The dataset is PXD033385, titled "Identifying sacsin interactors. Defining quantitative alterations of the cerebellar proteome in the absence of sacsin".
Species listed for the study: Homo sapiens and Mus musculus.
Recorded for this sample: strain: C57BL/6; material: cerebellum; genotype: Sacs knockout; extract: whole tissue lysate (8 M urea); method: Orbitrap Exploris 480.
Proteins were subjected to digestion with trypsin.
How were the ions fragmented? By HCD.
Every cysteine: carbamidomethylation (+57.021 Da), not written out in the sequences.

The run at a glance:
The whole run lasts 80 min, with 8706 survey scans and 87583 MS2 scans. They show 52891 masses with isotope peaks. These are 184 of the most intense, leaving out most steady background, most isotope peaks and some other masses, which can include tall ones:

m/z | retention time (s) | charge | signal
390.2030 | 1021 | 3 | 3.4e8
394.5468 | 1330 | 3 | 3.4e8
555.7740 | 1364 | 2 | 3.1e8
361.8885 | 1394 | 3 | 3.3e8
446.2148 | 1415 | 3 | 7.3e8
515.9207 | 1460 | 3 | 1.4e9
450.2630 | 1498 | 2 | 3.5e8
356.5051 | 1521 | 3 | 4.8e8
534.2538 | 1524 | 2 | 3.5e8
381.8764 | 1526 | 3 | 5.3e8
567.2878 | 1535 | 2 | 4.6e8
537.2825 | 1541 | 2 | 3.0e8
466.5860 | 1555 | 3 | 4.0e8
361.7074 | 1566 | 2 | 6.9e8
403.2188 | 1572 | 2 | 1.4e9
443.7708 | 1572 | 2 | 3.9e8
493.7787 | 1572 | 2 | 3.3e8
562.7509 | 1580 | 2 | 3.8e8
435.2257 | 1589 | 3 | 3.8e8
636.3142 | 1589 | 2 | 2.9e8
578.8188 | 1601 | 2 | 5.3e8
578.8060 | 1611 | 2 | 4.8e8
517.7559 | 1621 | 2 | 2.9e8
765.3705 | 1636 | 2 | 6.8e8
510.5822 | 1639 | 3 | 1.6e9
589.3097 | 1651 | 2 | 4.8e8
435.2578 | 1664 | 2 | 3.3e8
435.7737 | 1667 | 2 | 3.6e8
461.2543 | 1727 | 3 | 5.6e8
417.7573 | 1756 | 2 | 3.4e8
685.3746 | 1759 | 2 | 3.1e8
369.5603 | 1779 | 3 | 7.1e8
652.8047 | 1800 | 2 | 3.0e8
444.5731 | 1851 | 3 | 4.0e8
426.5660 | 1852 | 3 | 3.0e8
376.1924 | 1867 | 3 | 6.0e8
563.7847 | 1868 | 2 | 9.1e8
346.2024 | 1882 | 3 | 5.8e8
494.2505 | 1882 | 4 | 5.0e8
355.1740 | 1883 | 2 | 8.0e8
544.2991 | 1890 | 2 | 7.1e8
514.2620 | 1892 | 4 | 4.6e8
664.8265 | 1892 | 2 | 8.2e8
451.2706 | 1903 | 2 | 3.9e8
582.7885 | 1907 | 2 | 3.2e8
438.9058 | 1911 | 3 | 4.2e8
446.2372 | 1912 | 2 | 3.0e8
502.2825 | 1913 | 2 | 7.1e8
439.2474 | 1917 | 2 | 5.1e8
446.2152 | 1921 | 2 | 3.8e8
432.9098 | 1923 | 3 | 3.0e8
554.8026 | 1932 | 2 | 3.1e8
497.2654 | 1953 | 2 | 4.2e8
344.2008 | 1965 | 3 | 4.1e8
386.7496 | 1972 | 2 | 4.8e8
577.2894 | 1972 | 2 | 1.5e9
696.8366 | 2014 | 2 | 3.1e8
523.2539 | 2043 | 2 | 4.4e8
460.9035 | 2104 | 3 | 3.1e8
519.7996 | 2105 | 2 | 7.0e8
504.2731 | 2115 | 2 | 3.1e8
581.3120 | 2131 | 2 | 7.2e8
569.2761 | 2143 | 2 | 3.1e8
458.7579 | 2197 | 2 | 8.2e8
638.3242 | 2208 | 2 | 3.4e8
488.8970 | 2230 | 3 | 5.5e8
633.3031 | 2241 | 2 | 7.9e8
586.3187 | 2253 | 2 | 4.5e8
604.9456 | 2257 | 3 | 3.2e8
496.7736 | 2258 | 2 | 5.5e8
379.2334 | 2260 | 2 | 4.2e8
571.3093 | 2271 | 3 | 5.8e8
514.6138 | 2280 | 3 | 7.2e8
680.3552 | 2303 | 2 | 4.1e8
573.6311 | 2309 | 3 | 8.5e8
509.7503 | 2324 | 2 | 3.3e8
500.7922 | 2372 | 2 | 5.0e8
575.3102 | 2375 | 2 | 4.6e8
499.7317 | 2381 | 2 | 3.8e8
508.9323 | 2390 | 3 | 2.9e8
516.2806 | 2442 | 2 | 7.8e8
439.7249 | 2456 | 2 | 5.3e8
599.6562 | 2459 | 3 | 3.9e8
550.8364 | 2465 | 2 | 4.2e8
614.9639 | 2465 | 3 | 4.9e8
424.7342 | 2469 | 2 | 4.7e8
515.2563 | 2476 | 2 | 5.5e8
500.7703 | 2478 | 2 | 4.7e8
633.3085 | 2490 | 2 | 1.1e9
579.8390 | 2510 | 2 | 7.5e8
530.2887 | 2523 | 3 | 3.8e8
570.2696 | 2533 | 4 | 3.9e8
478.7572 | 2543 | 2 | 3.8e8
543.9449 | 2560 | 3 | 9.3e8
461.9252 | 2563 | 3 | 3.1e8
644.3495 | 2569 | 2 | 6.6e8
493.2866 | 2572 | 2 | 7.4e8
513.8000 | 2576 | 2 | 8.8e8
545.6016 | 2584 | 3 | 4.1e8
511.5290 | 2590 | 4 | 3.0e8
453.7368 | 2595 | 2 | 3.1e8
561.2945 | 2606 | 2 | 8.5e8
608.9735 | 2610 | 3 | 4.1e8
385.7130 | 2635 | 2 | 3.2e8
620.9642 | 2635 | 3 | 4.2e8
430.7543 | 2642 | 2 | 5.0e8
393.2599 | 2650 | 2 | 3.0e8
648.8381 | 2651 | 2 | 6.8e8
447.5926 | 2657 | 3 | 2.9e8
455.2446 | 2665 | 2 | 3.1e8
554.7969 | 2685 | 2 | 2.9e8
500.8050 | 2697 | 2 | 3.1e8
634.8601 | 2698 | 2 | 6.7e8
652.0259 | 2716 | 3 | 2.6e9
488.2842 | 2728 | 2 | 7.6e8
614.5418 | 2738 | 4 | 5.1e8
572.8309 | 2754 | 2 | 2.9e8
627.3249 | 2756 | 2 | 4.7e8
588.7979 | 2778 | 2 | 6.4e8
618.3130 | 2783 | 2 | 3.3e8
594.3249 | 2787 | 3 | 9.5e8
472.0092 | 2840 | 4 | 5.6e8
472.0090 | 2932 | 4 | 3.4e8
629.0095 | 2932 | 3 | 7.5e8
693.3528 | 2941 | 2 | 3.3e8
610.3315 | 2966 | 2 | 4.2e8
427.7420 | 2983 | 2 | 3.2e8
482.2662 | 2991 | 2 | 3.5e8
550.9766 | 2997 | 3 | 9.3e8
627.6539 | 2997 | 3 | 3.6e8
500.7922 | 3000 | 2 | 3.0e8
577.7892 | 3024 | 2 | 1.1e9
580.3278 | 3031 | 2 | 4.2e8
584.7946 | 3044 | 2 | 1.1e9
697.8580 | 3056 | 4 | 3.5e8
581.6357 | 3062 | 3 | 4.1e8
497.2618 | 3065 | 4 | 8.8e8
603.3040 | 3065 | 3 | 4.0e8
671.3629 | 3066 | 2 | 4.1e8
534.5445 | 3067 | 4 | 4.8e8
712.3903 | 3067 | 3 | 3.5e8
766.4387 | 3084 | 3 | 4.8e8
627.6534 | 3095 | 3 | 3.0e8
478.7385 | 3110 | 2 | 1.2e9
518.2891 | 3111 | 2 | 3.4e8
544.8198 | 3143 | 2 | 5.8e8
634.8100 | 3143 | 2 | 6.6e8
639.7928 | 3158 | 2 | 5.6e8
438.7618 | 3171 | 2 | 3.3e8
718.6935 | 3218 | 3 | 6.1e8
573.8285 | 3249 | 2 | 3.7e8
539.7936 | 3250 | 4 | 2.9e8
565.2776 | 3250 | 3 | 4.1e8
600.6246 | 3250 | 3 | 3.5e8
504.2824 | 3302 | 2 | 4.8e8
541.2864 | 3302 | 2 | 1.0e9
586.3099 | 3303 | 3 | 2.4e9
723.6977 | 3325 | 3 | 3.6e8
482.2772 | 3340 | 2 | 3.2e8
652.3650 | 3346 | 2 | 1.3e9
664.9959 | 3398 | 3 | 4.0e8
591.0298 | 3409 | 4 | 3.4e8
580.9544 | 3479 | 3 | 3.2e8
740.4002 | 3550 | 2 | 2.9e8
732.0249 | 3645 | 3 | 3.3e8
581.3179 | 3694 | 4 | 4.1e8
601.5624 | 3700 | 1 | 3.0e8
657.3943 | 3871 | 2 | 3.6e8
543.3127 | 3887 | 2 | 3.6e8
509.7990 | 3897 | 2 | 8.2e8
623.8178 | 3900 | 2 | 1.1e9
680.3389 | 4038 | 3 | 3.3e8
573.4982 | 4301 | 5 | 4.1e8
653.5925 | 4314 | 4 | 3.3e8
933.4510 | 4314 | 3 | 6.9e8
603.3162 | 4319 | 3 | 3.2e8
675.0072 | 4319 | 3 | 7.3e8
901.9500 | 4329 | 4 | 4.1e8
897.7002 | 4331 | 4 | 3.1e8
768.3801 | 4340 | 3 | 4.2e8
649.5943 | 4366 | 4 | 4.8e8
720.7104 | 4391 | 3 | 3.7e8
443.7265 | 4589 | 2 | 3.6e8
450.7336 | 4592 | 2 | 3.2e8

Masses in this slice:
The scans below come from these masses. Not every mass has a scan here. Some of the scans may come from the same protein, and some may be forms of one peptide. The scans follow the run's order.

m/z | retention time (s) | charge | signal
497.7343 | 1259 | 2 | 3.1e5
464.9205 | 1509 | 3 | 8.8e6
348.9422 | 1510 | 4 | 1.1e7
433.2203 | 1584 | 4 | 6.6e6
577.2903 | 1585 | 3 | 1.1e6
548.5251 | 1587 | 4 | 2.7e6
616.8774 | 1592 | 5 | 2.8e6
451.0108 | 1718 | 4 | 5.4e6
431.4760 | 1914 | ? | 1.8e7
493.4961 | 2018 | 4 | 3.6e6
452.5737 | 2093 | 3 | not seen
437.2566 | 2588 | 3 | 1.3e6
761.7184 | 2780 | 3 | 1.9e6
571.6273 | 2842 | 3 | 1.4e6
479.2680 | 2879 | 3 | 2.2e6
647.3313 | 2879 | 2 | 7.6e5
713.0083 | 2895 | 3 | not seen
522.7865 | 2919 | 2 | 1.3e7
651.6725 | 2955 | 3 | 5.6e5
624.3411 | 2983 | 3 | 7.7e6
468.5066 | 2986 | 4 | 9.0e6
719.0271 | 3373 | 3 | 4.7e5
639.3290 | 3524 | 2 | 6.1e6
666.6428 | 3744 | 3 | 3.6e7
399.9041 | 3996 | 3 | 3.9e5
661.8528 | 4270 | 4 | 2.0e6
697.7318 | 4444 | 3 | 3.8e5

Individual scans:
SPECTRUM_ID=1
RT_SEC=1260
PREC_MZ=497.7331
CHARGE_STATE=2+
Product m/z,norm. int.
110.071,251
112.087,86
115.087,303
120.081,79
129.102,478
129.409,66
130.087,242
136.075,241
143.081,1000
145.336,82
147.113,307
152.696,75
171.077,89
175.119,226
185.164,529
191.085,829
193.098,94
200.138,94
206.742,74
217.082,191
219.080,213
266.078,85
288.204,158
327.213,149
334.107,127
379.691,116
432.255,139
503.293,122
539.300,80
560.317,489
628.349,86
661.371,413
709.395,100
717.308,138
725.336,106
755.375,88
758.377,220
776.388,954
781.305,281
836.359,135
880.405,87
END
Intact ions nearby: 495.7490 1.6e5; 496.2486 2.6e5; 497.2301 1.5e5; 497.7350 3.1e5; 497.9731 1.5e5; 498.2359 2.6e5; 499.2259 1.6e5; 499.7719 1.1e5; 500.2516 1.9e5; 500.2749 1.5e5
Peak labels: 112.087 (imm R-NH3), 175.119 (y1), 191.085 (a2), 217.082 (int. DT), 219.080 (b2), 288.204 (y2), 334.107 (b3), 379.691 (y8-H2O++), 432.255 (y4), 503.293 (y5), 560.317 (y6), 661.371 (y7), 758.377 (y8-H2O), 776.388 (y8)
Candidates, best first:
  SMDTGAGSIR | 0.99
Source protein: ATPase inhibitor, mitochondrial (Atp5if1, O35143)

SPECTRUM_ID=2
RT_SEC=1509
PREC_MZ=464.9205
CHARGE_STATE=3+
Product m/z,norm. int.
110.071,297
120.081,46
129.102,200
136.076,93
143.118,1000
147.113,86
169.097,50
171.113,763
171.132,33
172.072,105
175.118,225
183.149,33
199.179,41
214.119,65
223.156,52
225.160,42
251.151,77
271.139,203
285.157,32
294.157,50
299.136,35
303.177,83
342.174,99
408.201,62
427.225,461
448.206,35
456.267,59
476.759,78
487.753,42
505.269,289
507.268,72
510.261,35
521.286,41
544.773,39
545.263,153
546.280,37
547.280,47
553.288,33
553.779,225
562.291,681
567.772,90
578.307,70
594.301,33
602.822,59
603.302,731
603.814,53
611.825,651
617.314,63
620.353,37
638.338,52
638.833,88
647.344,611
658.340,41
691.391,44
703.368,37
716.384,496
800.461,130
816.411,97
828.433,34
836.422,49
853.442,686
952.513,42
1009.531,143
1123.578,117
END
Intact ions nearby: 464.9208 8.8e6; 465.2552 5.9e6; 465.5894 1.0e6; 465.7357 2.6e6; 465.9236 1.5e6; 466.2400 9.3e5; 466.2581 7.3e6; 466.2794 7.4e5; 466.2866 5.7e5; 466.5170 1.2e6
Peak labels: 110.071 (imm H), 136.076 (imm Y), 143.118 (a2), 171.113 (b2), 172.072 (int. NG), 175.118 (y1), 214.119 (int. VN), 223.156 (int. HL-CO), 251.151 (int. HL), 271.139 (int. VNG), 285.157 (int. AVN), 294.157 (int. GVH), 303.177 (y2), 342.174 (int. AVNG), 408.201 (int. NGVH), 427.225 (y6++), 476.759 (y7++), 505.269 (y8++), 553.779 (y9-NH3++), 562.291 (y9++), 603.302 (y4), 611.825 (y10++), 638.833 (y11-NH3++), 647.344 (y11++), 716.384 (y5), 836.422 (y6-NH3), 853.442 (y6), 952.513 (y7), 1009.531 (y8), 1123.578 (y9)
Candidates, best first:
  VAVNGVHLHYQR | 0.99
Source protein: Serine hydrolase BPHL (Bphl, Q8R164)

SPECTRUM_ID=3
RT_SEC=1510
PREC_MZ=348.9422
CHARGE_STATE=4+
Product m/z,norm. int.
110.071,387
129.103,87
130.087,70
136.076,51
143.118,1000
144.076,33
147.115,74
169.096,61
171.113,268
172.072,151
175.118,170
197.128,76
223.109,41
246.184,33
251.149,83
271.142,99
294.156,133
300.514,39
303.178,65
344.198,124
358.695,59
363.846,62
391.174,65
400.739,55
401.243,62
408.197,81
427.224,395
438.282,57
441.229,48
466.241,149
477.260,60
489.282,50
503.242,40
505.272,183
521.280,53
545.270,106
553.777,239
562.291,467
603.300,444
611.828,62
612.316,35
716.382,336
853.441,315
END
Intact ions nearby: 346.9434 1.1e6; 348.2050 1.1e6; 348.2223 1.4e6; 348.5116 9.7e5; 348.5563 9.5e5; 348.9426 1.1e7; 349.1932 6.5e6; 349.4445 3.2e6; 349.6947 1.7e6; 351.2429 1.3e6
Same neutral mass as scan 2, at another charge and at about the same time. The peaks in common include that scan's y2, y4, y5, y6, y6++, y8++, y9++ and y10++.
Peak labels: 110.071 (imm H), 136.076 (imm Y), 143.118 (a2), 144.076 (int. NG-CO), 171.113 (b2), 172.072 (int. NG), 175.118 (y1), 251.149 (int. HL), 271.142 (int. VNG), 294.156 (int. GVH), 303.178 (y2), 358.695 (y5++), 408.197 (int. NGVH), 427.224 (y6++), 466.241 (y3), 505.272 (y8++), 553.777 (y9-NH3++), 562.291 (y9++), 603.300 (y4), 611.828 (y10++), 716.382 (y5), 853.441 (y6)
Candidates, best first:
  VAVNGVHLHYQR | 0.99
Source protein: Serine hydrolase BPHL (Bphl, Q8R164)

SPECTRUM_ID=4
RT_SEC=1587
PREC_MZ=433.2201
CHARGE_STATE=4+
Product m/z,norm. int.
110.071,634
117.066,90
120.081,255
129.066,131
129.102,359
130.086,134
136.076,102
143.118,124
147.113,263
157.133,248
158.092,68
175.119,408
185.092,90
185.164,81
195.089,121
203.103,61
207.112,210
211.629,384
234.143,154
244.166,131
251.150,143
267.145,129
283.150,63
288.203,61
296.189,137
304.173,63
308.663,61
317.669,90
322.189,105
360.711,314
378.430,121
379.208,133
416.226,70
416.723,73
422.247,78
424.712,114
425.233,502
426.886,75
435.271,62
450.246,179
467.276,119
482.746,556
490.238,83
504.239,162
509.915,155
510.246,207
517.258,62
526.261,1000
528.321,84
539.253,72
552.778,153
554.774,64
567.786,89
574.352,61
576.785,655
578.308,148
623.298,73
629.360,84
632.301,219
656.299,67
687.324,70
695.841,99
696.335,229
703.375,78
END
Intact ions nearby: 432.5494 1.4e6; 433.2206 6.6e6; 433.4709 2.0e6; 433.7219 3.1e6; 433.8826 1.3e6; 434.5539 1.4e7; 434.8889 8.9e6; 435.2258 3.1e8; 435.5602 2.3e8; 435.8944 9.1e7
Peak labels: 110.071 (imm H), 120.081 (imm F), 129.066 (int. GA), 157.133 (a2), 158.092 (y1-NH3), 175.119 (y1), 195.089 (int. HG), 251.150 (int. LH), 288.203 (y2), 296.189 (y4++), 304.173 (b3-H2O), 322.189 (b3), 360.711 (y5++), 379.208 (b4), 416.226 (y6-H2O++), 416.723 (y6-NH3++), 425.233 (y6++), 435.271 (y3), 450.246 (b5), 482.746 (y7++), 517.258 (y8-H2O++), 526.261 (y8++), 567.786 (y9-H2O++), 574.352 (y4-NH3), 576.785 (y9++), 578.308 (b6), 632.301 (y10-NH3++), 695.841 (y12-H2O++), 696.335 (y12-NH3++)
Candidates, best first:
  ALHGAQTSDEERFLR | 0.99
Source protein: SRA stem-loop-interacting RNA-binding protein, mitochondrial (Slirp, Q9D8T7)

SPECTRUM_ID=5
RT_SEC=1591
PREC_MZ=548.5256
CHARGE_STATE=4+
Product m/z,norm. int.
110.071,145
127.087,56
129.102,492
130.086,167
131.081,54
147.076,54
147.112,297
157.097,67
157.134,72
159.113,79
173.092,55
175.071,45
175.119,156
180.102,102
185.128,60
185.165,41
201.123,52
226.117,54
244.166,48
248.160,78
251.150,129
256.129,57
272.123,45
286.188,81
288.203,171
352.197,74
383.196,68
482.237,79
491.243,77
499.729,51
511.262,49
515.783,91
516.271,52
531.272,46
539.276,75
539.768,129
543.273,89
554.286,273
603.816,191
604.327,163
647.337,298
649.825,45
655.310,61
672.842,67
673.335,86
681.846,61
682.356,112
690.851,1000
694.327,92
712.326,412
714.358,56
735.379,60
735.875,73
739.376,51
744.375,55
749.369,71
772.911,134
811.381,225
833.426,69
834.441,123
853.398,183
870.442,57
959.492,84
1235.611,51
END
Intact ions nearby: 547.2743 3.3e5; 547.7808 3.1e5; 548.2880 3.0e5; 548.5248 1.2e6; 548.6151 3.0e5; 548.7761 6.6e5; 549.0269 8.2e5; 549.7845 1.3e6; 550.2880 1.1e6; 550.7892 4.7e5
Peak labels: 110.071 (imm H), 129.102 (y1-H2O), 130.086 (y1-NH3), 147.076 (int. SS-CO), 147.112 (y1), 157.097 (int. GV), 157.134 (int. LA-CO), 175.071 (int. SS), 185.128 (int. LA), 248.160 (y2), 251.150 (b2), 272.123 (int. DGV), 352.197 (b3), 554.286 (y10++), 603.816 (y11++), 647.337 (y12++), 655.310 (b6), 681.846 (y13-H2O++), 690.851 (y13++), 712.326 (b7), 735.379 (y7)
Candidates, best first:
  IHTTSDGVSSVSERELASSTK | 0.99
Source protein: Neurobeachin (Nbea, Q9EPN1)

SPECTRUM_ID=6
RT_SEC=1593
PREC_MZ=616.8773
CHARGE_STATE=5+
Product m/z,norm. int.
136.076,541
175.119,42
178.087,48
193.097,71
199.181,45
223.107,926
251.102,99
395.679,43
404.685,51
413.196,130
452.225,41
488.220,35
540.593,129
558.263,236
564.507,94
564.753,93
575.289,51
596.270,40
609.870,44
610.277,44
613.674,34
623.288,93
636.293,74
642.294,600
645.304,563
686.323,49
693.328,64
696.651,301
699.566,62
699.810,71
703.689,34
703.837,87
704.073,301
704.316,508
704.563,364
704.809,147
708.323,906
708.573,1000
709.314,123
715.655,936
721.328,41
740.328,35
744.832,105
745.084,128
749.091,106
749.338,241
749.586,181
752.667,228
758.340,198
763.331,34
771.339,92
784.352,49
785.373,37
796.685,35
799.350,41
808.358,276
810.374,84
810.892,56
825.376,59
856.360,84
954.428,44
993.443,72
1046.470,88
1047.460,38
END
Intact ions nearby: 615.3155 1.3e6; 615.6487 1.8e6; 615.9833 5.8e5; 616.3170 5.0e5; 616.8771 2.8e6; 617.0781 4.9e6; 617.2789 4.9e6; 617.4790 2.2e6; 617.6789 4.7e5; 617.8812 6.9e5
Peak labels: 136.076 (imm Y), 175.119 (y1), 223.107 (a2), 251.102 (b2), 395.679 (b8-H2O++), 404.685 (b8++), 452.225 (y4), 488.220 (b10-H2O++), 623.288 (y17+++), 636.293 (y12-H2O++), 642.294 (y18+++), 645.304 (y12++), 693.328 (b7), 696.651 (y19+++), 715.655 (y20+++), 749.338 (b22+++), 758.340 (y21+++), 784.352 (y14++), 796.685 (y22+++), 808.358 (b8), 954.428 (y18-NH3++), 993.443 (b10), 1046.470 (y10)
Candidates, best first:
  SYSR[Dimethyl]GGGDQGYGSGRYDSRPGGYGYGYGR | 0.35
  none of these | 0.65
Source protein: RNA-binding protein 3 (Rbm3, O89086), if the peptide is right

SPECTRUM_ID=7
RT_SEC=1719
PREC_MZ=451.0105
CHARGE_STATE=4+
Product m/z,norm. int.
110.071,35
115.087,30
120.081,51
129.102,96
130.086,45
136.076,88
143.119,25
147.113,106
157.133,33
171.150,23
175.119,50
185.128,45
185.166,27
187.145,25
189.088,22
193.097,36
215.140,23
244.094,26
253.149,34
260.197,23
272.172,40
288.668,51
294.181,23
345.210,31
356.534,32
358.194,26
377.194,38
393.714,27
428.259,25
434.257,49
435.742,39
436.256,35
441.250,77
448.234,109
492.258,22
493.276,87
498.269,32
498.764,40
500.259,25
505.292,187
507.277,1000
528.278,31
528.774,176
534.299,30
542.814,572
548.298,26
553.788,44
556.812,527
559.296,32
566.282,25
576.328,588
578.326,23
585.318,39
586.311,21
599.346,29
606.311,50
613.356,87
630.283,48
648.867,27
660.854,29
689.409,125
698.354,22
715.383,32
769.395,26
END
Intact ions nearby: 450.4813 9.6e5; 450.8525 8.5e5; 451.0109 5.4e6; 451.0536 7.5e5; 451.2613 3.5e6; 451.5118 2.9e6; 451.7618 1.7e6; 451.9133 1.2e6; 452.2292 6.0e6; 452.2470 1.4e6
Peak labels: none
Candidates, best first: no peptide assigned

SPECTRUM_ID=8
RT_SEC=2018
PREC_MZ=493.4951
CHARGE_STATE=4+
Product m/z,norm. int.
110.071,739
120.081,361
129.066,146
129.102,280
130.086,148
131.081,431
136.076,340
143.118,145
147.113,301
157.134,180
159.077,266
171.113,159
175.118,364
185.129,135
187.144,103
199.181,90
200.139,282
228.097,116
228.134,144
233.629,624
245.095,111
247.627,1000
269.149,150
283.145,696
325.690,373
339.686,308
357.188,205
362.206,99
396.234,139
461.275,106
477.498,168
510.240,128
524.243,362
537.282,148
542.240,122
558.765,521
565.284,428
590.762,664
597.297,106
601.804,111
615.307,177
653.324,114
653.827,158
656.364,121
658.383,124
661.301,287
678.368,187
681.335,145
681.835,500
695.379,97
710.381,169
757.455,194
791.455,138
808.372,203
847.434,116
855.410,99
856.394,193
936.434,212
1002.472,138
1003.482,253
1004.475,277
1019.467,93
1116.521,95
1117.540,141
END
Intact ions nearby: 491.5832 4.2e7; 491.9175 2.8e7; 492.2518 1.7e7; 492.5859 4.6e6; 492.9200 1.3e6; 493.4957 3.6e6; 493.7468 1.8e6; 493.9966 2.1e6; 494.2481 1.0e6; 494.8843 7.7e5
Peak labels: 110.071 (imm H), 120.081 (imm F), 157.134 (int. AI-CO), 175.118 (y1), 185.129 (int. AI), 245.095 (int. PM[Oxidation]), 247.627 (b4++), 283.145 (b5++), 339.686 (b6++), 357.188 (b3), 396.234 (b7++), 477.498 (precursor-CH4SO++++), 510.240 (y8-CH4SO++), 524.243 (y4), 542.240 (y8++), 558.765 (y9-CH4SO++), 565.284 (b5), 590.762 (y9++), 661.301 (y5), 678.368 (b6), 791.455 (b7), 808.372 (y6), 936.434 (y7), 1019.467 (y8-CH4SO), 1116.521 (y9-CH4SO)
Candidates, best first:
  REAHAILPM[Oxidation]QFHSFDR | 0.99
Source protein: Neurobeachin (Nbea, Q9EPN1)

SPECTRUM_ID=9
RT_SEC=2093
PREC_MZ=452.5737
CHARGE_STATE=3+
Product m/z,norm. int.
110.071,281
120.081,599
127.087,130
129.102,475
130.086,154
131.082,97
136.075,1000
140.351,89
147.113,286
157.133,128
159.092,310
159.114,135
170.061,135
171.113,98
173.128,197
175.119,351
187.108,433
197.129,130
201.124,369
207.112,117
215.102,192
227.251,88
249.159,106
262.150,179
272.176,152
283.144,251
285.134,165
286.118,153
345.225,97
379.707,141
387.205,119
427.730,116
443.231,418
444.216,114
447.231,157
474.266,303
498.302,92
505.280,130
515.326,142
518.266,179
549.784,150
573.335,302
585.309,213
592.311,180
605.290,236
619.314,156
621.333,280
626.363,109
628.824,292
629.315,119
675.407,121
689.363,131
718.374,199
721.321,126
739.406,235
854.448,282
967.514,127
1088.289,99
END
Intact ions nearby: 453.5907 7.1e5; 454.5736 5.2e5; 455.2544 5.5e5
Peak labels: 110.071 (imm H), 159.114 (a2), 175.119 (y1), 187.108 (b2), 427.730 (y7++), 498.302 (y4-NH3), 515.326 (y4), 549.784 (y9++), 585.309 (y10++), 628.824 (y11++), 854.448 (y7)
Candidates, best first:
  VSAMLDHSNLIR | 0.99
Source protein: Coiled-coil domain-containing protein 85A (Ccdc85a, Q5SP85)
Apparently also in the isolation window: LRLDQLTANSAR, charge 3, m/z 453.26; its peaks: 447.231 (y4), 518.266 (y5), 619.314 (y6), 626.363 (b5)

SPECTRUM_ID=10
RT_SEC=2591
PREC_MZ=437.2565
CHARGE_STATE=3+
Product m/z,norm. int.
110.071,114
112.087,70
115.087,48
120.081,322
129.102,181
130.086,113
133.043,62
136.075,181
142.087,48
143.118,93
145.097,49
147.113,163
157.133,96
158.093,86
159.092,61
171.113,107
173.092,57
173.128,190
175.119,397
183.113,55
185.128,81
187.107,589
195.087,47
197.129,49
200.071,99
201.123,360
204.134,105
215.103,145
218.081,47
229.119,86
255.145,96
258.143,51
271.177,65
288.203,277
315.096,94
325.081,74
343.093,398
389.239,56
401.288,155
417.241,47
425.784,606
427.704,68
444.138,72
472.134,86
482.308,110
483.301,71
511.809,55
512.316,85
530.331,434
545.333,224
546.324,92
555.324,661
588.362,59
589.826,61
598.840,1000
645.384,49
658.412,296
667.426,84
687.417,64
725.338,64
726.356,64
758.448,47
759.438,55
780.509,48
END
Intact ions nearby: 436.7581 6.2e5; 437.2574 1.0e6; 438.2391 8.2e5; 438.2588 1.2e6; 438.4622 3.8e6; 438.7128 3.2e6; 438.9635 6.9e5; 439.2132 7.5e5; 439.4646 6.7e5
Peak labels: 112.087 (imm R-NH3), 158.093 (y1-NH3), 173.128 (a2), 175.119 (y1), 183.113 (b2-H2O), 201.123 (b2), 255.145 (y2-NH3), 425.784 (y7++), 482.308 (y4), 483.301 (y8++), 511.809 (y9++), 546.324 (y10-H2O++), 555.324 (y10++), 598.840 (y11++)
Candidates, best first:
  LSSGDLRVPIPR | 0.99
Source protein: Pleckstrin homology-like domain family B member 1 (Phldb1, Q6PDH0)

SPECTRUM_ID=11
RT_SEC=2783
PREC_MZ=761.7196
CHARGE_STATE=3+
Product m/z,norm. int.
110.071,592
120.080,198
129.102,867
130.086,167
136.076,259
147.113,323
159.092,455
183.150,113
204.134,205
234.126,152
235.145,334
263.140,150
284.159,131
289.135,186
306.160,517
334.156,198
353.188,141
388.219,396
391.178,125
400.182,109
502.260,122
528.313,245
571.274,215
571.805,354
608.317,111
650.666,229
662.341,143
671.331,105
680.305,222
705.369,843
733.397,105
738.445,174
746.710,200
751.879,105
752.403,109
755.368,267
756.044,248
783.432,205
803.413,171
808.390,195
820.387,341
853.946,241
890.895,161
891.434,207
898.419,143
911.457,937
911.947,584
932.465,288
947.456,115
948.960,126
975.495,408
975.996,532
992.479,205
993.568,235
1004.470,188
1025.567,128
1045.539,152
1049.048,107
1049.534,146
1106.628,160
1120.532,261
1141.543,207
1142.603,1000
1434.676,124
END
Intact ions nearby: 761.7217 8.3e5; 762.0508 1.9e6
Peak labels: 110.071 (imm H), 120.080 (imm F), 129.102 (y1-H2O), 130.086 (y1-NH3), 147.113 (y1), 159.092 (imm W), 204.134 (y2), 306.160 (a2), 334.156 (b2), 388.219 (y4), 502.260 (y5), 571.274 (b9++), 571.805 (y11++), 650.666 (y18+++), 752.403 (y14-H2O++), 756.044 (precursor-NH3+++), 803.413 (y8), 853.946 (y16++), 891.434 (b15++), 911.457 (y17++), 932.465 (y9), 975.495 (y18++), 975.996 (y18++ M+1), 1004.470 (b8), 1045.539 (y10), 1049.048 (y19++), 1141.543 (b9), 1142.603 (y11)
Candidates, best first:
  WFKDGQELHPLETTVNPSGK | 0.99
Source protein: Tyrosine-protein phosphatase non-receptor type substrate 1 (Sirpa, P97797)
Apparently also in the isolation window: YVPGTSGPSNTVQTADPFTGAGR, charge 3, m/z 760.70; its peaks: 263.140 (b2), 608.317 (y6), 705.369 (y7), 992.479 (y10), 1120.532 (y11)

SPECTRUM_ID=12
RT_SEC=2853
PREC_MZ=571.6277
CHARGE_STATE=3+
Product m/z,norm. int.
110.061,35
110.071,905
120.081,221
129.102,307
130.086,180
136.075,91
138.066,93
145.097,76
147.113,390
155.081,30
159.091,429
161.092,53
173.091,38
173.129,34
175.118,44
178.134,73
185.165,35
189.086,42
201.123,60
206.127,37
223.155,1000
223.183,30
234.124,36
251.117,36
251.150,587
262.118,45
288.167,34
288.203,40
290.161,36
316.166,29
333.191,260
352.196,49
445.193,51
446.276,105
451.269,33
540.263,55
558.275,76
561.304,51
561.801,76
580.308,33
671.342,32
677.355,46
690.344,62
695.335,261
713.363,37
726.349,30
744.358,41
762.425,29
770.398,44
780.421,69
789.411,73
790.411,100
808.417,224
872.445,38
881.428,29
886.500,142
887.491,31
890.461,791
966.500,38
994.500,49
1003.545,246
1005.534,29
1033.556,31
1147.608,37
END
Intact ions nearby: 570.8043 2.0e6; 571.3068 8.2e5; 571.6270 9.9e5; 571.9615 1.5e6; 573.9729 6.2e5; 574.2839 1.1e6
Peak labels: 120.081 (imm F), 129.102 (y1-H2O), 130.086 (y1-NH3), 147.113 (y1), 161.092 (a2), 189.086 (b2), 713.363 (y12++), 886.500 (y8), 1033.556 (y9), 1147.608 (y10)
Candidates, best first:
  TSVMFNFPDQATVKK | 0.90
Source protein: Neurobeachin (Nbea, Q9EPN1)
Apparently also in the isolation window: HITVEDLWK, charge 2, m/z 570.80; its peaks: 251.150 (b2), 333.191 (y2), 352.196 (b3), 446.276 (y3), 451.269 (b4), 561.304 (y4), 580.308 (b5), 690.344 (y5), 695.335 (b6), 789.411 (y6), 808.417 (b7), 890.461 (y7), 994.500 (b8), 1003.545 (y8)

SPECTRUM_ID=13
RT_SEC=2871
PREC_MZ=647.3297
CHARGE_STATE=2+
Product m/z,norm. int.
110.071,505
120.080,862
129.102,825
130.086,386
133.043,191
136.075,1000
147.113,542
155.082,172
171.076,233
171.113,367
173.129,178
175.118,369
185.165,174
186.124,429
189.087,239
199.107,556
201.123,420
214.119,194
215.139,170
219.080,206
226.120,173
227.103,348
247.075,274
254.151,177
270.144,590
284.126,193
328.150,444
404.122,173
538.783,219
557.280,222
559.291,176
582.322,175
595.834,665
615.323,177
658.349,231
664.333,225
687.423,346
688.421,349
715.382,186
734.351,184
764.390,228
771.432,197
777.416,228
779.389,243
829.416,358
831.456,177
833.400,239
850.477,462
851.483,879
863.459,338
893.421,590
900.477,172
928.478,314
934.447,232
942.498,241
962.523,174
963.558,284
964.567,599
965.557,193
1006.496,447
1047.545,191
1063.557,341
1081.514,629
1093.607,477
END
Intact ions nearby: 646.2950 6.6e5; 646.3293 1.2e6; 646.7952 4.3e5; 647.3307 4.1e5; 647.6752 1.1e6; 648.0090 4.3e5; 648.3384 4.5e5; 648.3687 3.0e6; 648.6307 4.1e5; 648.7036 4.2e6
Peak labels: 129.102 (y1-H2O), 130.086 (y1-NH3), 147.113 (y1), 171.076 (b2-H2O), 189.087 (b2), 270.144 (b3-H2O), 779.389 (y6), 829.416 (b8-NH3), 893.421 (y7), 942.498 (y8-CH4SO), 1006.496 (y8)
Candidates, best first:
  STVINAM[Oxidation]LWDK | 0.99
Source protein: Mitofusin-2 (Mfn2, Q80U63)

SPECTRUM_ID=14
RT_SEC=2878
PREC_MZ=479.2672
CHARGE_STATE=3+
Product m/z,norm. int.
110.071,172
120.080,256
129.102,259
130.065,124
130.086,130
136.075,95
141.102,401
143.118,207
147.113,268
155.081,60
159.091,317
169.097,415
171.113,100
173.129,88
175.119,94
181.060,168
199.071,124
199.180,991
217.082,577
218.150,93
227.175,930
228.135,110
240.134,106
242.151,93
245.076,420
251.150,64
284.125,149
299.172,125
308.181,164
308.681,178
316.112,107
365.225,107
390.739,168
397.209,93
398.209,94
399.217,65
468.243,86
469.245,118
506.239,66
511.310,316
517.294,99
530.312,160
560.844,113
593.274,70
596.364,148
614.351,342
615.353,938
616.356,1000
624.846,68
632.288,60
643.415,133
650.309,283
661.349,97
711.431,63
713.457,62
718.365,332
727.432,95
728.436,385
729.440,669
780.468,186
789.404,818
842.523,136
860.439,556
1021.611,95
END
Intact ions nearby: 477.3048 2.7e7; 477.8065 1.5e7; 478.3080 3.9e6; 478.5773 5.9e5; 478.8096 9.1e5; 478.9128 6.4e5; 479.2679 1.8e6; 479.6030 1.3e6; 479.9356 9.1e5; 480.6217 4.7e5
Peak labels: 110.071 (imm H), 129.102 (y1-H2O), 130.086 (y1-NH3), 147.113 (y1), 217.082 (a2), 218.150 (y2), 245.076 (b2), 316.112 (b3), 390.739 (y7++), 511.310 (y10++), 560.844 (y11++), 596.364 (y12++), 643.415 (y6), 780.468 (y7), 1021.611 (y10)
Candidates, best first:
  DEAVGALHLIQAAK | 0.99
Source protein: Bifunctional UDP-N-acetylglucosamine 2-epimerase/N-acetylmannosamine kinase (Gne, Q91WG8)

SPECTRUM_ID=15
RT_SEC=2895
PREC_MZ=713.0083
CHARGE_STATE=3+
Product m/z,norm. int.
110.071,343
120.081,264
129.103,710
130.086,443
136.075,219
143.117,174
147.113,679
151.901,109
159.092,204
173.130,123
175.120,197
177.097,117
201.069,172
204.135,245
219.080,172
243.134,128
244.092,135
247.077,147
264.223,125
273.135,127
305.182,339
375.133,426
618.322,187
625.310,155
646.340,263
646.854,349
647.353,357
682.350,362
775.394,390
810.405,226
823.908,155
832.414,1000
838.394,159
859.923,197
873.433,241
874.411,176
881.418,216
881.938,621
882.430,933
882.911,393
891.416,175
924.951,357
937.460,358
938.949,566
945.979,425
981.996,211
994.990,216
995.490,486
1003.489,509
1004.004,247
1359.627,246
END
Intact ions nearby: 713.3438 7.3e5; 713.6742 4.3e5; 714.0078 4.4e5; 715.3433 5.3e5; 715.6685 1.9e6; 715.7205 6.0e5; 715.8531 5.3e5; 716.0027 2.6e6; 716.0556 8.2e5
Peak labels: 120.081 (imm F), 129.103 (y1-H2O), 130.086 (y1-NH3), 147.113 (y1), 159.092 (imm W), 204.135 (y2), 219.080 (a2), 243.134 (int. EI), 244.092 (int. DQ), 247.077 (b2), 305.182 (y3), 375.133 (b3), 618.322 (y10++), 682.350 (y11++), 775.394 (y12++), 823.908 (y13-NH3++), 832.414 (y13++), 873.433 (y14-NH3++), 881.938 (y14++), 937.460 (y15-NH3++), 945.979 (y15++), 1003.489 (y16++)
Candidates, best first:
  MDQVNWQQERFQEITGK | 0.99
Source protein: HBS1-like protein (Hbs1l, Q69ZS7)

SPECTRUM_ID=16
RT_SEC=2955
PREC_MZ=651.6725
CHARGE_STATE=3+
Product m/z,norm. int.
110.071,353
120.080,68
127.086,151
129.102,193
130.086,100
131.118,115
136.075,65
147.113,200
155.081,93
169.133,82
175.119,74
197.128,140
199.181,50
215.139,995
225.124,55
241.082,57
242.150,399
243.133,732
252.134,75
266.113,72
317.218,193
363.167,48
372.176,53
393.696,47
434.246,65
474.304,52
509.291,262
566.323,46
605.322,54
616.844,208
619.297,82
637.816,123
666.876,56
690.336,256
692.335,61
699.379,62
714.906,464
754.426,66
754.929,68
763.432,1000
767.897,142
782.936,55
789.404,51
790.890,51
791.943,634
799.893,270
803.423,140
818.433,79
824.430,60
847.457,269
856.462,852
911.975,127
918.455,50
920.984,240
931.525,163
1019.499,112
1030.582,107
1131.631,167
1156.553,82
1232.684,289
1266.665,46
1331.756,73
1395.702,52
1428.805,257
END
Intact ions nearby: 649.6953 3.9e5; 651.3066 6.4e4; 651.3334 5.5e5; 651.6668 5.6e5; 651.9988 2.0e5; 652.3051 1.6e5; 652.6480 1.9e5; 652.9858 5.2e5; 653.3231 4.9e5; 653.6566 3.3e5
Peak labels: 110.071 (imm H), 175.119 (y1), 225.124 (b2-NH3), 242.150 (b2), 474.304 (y4), 509.291 (b9-H2O++), 767.897 (y14-CH4SO++), 789.404 (y7), 790.890 (y14-H2O++), 799.893 (y14++), 918.455 (y8), 1019.499 (y9), 1156.553 (y10)
Candidates, best first:
  IQLPVVM[Oxidation]HTEAEDVSLR | 0.99
Source protein: Neurexin-1 (Nrxn1, Q9CS84)
Apparently also in the isolation window: LEEGPPVTTVLTREDGLK, charge 3, m/z 652.02; its peaks: 147.113 (y1), 243.133 (b2), 317.218 (y3), 372.176 (b3), 818.433 (y7), 931.525 (y8), 1030.582 (y9), 1131.631 (y10), 1232.684 (y11), 1331.756 (y12), 1428.805 (y13)

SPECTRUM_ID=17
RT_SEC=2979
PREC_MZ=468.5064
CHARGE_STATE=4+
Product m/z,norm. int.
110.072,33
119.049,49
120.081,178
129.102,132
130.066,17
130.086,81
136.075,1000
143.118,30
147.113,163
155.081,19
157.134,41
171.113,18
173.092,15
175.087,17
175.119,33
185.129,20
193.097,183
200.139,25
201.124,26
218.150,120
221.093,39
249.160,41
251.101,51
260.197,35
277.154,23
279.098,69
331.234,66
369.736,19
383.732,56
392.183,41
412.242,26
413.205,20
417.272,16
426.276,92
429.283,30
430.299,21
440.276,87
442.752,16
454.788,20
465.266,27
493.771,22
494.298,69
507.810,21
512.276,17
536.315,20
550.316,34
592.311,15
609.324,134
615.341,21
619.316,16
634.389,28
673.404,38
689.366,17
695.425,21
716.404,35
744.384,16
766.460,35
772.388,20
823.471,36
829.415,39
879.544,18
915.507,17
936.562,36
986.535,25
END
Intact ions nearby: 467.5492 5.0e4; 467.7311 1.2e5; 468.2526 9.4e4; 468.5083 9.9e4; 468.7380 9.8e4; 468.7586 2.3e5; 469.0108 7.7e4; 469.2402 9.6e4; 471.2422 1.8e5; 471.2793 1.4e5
Peak labels: 129.102 (y1-H2O), 130.086 (y1-NH3), 136.075 (imm Y), 147.113 (y1), 157.134 (int. AL-CO), 185.129 (int. AL), 193.097 (int. YG-CO), 200.139 (y2-H2O), 201.124 (y2-NH3), 218.150 (y2), 221.093 (int. YG), 249.160 (int. LY-CO), 251.101 (int. YD-CO), 277.154 (int. LY), 279.098 (int. YD), 331.234 (y3), 383.732 (b7++), 392.183 (int. DYL), 440.276 (b8++), 494.298 (y4), 550.316 (b10++), 609.324 (y5), 689.366 (b12++), 695.425 (b6), 766.460 (b7), 772.388 (y6), 829.415 (y7), 879.544 (b8)
Candidates, best first:
  ARKPLEALYGYDYLAK | 0.99
Source protein: Serine hydrolase BPHL (Bphl, Q8R164)

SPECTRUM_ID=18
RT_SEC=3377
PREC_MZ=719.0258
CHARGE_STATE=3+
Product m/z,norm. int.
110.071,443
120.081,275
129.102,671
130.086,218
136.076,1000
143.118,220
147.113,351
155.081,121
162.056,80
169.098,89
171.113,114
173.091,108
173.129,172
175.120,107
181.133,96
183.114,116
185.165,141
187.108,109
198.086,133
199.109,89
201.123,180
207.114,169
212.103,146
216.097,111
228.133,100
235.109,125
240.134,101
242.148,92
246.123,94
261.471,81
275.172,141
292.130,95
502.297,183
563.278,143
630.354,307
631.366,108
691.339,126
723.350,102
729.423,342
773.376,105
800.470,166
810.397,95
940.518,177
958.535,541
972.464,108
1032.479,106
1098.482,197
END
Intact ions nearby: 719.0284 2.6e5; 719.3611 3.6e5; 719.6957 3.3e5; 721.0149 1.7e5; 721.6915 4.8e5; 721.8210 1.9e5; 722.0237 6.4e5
Peak labels: 129.102 (y1-H2O), 130.086 (y1-NH3), 136.076 (imm Y), 143.118 (int. AV-CO), 147.113 (y1), 155.081 (int. TA-H2O), 171.113 (int. AV), 173.091 (int. TA), 198.086 (int. AGS-H2O), 207.114 (a2), 216.097 (int. AGS), 228.133 (int. VQ), 235.109 (b2), 242.148 (int. LQ), 275.172 (y2), 292.130 (b3), 502.297 (y4), 563.278 (b6), 630.354 (y5), 691.339 (b7), 729.423 (y6), 800.470 (y7), 940.518 (y9-H2O), 958.535 (y9), 1098.482 (b10)
Candidates, best first:
  YAGSALQYEDVGTAVQNLQK | 0.99
Source protein: Vacuolar protein sorting-associated protein VTA1 homolog (Vta1, Q9CR26)

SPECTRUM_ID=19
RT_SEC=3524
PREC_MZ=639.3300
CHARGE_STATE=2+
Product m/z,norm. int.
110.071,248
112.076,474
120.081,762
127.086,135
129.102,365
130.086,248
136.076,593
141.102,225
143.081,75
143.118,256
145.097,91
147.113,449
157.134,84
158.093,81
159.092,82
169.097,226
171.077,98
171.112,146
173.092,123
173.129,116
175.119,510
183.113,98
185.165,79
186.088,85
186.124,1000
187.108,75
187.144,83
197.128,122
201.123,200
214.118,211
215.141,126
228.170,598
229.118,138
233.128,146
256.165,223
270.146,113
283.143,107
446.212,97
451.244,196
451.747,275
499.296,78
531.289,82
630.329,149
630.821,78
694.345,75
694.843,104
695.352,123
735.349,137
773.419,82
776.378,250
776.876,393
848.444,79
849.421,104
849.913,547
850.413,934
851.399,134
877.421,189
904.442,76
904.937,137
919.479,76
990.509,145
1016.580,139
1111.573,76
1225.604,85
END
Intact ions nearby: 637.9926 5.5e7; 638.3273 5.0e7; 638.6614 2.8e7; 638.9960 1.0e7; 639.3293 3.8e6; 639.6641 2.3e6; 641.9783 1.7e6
Compared with scan 13, this peptide measures about 16.00 Da lighter. Recurring here: that scan's y1. Shifted by that mass: scan 13's y7 to 877.421, y8 to 990.509.
Peak labels: 129.102 (y1-H2O), 130.086 (y1-NH3), 147.113 (y1), 159.092 (imm W), 171.077 (b2-H2O), 270.146 (b3-H2O), 630.329 (precursor-H2O++), 630.821 (precursor-NH3++), 877.421 (y7), 990.509 (y8)
Candidates, best first:
  STVINAMLWDK | 0.90
Source protein: Mitofusin-2 (Mfn2, Q80U63)

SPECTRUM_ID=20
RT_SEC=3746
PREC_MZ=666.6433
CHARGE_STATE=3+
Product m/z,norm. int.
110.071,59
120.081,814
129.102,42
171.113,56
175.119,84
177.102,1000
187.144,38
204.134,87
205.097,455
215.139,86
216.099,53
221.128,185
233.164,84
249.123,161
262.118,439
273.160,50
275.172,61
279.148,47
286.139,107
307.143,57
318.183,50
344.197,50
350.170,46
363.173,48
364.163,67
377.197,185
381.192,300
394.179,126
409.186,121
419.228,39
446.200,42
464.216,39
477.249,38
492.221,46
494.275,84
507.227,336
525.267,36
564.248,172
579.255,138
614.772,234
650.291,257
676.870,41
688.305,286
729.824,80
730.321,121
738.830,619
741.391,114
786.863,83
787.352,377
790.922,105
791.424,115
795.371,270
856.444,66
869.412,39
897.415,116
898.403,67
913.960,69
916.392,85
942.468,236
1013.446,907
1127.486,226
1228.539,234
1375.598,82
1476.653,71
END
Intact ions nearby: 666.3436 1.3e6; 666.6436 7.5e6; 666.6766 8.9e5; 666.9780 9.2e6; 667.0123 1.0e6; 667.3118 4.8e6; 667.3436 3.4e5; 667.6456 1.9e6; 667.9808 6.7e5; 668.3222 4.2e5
Peak labels: 110.071 (imm H), 120.081 (imm F), 175.119 (y1), 177.102 (a2), 187.144 (int. IT-CO), 205.097 (b2), 215.139 (int. IT), 216.099 (int. TN), 221.128 (int. TF-CO), 249.123 (int. TF), 262.118 (b3), 318.183 (int. GFI), 350.170 (int. TFT), 364.163 (int. PEH), 377.197 (y3), 381.192 (a4), 394.179 (y7++), 409.186 (b4), 419.228 (int. GFIT), 464.216 (int. TFTN), 492.221 (y4), 507.227 (y9++), 564.248 (y10++), 579.255 (y5), 614.772 (y11++), 650.291 (y6), 688.305 (y12++), 729.824 (y13-H2O++), 730.321 (y13-NH3++), 738.830 (y13++), 786.863 (y14-NH3++), 787.352 (y7), 795.371 (y14++), 897.415 (y16++), 916.392 (y8), 1013.446 (y9), 1127.486 (y10), 1228.539 (y11), 1375.598 (y12), 1476.653 (y13)
Candidates, best first:
  GFGFITFTNPEHASDAMR | 0.99
Source protein: RNA-binding protein 3 (Rbm3, O89086)

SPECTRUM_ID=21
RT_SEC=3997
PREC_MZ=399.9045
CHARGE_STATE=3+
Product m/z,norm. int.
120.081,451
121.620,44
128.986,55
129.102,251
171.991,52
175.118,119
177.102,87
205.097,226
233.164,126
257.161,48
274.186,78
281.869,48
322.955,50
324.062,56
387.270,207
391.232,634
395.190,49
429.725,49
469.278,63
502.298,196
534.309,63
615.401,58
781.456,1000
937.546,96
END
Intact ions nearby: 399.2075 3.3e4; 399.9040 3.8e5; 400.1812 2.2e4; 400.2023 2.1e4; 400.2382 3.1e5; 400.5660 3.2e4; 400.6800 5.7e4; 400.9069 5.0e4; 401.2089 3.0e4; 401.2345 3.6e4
Peak labels: 175.118 (y1), 257.161 (y2-NH3), 274.186 (y2), 387.270 (y3)
Candidates, best first:
  APITIPMSLVR | 0.35
  none of these | 0.65

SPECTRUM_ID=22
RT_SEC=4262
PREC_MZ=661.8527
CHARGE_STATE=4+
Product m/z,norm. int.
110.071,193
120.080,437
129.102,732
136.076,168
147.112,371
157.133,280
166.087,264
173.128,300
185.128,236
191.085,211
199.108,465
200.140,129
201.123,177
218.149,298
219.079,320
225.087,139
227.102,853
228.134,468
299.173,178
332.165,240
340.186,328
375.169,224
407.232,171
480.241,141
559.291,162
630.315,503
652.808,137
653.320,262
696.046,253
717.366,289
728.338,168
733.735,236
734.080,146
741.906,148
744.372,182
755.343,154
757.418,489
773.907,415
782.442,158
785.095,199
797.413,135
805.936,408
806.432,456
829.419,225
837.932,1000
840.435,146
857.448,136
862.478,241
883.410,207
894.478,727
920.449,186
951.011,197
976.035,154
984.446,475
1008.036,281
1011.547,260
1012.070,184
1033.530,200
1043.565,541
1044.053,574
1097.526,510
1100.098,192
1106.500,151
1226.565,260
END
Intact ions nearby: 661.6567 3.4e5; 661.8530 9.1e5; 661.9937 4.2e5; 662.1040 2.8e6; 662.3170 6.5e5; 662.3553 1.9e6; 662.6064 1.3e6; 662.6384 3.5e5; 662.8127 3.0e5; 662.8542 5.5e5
Peak labels: 110.071 (imm H), 129.102 (y1-H2O), 136.076 (imm Y), 147.112 (y1), 157.133 (int. AL-CO), 185.128 (int. AL), 191.085 (int. M[Oxidation]A-CO), 200.140 (a3), 219.079 (int. M[Oxidation]A), 228.134 (b3), 299.173 (int. LAN), 332.165 (int. M[Oxidation]AL), 375.169 (b4), 407.232 (y3), 559.291 (b6), 630.315 (b7), 696.046 (y17+++), 717.366 (y11++), 733.735 (y18+++), 741.906 (y12-CH4SO++), 744.372 (b8), 757.418 (y19+++), 773.907 (y12++), 782.442 (y6), 805.936 (y13-CH4SO++), 806.432 (y20+++), 829.419 (y13-NH3++), 837.932 (y13++), 840.435 (b9-NH3), 857.448 (b9), 862.478 (y14-CH4SO++), 894.478 (y14++), 951.011 (y15++), 976.035 (y16-CH4SO++), 1008.036 (y16++), 1043.565 (y17++), 1100.098 (y18++)
Candidates, best first:
  AGVM[Oxidation]ALANLLQIQRHDDYLVM[Oxidation]LK | 0.99
Source protein: RNA transcription, translation and transport factor protein (RTRAF, Q9CQE8)

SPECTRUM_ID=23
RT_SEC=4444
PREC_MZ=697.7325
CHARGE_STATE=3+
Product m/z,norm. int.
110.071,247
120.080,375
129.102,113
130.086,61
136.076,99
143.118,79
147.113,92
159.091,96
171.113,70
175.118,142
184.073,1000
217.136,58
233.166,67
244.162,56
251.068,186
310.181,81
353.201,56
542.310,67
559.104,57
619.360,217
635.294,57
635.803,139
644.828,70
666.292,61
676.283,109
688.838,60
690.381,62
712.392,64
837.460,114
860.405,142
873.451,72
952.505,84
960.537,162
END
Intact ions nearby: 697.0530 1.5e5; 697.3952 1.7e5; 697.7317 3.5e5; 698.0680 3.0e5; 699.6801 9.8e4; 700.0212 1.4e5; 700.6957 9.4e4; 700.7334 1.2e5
Peak labels: 120.080 (imm F), 143.118 (a2), 171.113 (b2), 175.118 (y1), 310.181 (y5++), 619.360 (y5), 690.381 (y6), 837.460 (y7), 960.537 (y16++)
Candidates, best first:
  VAPLLREIFVDFAPFLSR selected as M+1 | 0.90
Source protein: Neurobeachin (Nbea, Q9EPN1)

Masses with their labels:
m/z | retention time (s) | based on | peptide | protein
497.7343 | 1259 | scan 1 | SMDTGAGSIR | Atp5if1
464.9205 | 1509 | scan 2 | VAVNGVHLHYQR | Bphl
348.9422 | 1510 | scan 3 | VAVNGVHLHYQR | Bphl
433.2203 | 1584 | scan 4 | ALHGAQTSDEERFLR | Slirp
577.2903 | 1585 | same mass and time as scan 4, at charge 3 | ALHGAQTSDEERFLR | Slirp
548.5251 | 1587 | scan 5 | IHTTSDGVSSVSERELASSTK | Nbea
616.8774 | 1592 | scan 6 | SYSR[Dimethyl]GGGDQGYGSGRYDSRPGGYGYGYGR (only a guess) | Rbm3, if the peptide is right
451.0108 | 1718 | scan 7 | unlabelled | -
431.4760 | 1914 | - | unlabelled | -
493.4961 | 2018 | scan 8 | REAHAILPM[Oxidation]QFHSFDR | Nbea
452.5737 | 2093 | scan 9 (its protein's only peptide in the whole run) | VSAMLDHSNLIR | Ccdc85a (rests on one peptide)
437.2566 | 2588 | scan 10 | LSSGDLRVPIPR | Phldb1
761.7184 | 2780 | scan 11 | WFKDGQELHPLETTVNPSGK | Sirpa
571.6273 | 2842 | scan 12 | TSVMFNFPDQATVKK | Nbea
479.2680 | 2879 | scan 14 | DEAVGALHLIQAAK | Gne
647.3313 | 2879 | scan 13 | STVINAM[Oxidation]LWDK | Mfn2
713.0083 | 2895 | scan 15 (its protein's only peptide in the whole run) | MDQVNWQQERFQEITGK | Hbs1l (rests on one peptide)
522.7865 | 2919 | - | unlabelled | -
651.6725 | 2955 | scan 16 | IQLPVVM[Oxidation]HTEAEDVSLR | Nrxn1
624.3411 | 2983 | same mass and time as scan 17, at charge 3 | ARKPLEALYGYDYLAK | Bphl
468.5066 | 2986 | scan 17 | ARKPLEALYGYDYLAK | Bphl
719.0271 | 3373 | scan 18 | YAGSALQYEDVGTAVQNLQK | Vta1
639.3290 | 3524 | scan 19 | STVINAMLWDK | Mfn2
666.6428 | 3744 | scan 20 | GFGFITFTNPEHASDAMR | Rbm3
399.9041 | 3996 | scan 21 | APITIPMSLVR (only a guess) | -
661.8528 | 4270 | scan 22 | AGVM[Oxidation]ALANLLQIQRHDDYLVM[Oxidation]LK | RTRAF
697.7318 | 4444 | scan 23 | VAPLLREIFVDFAPFLSR selected as M+1 | Nbea

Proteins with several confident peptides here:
- Scans 2, 3 and 17: 2 peptides of Serine hydrolase BPHL (Bphl, Q8R164). These scans cover residues 44-55 and 189-204 of its 291 residues.
- Scans 5, 8, 12 and 23: 4 peptides of Neurobeachin (Nbea, Q9EPN1). These scans cover residues 1200-1220, 1764-1779, 1885-1902 and 2225-2239 of its 2936 residues.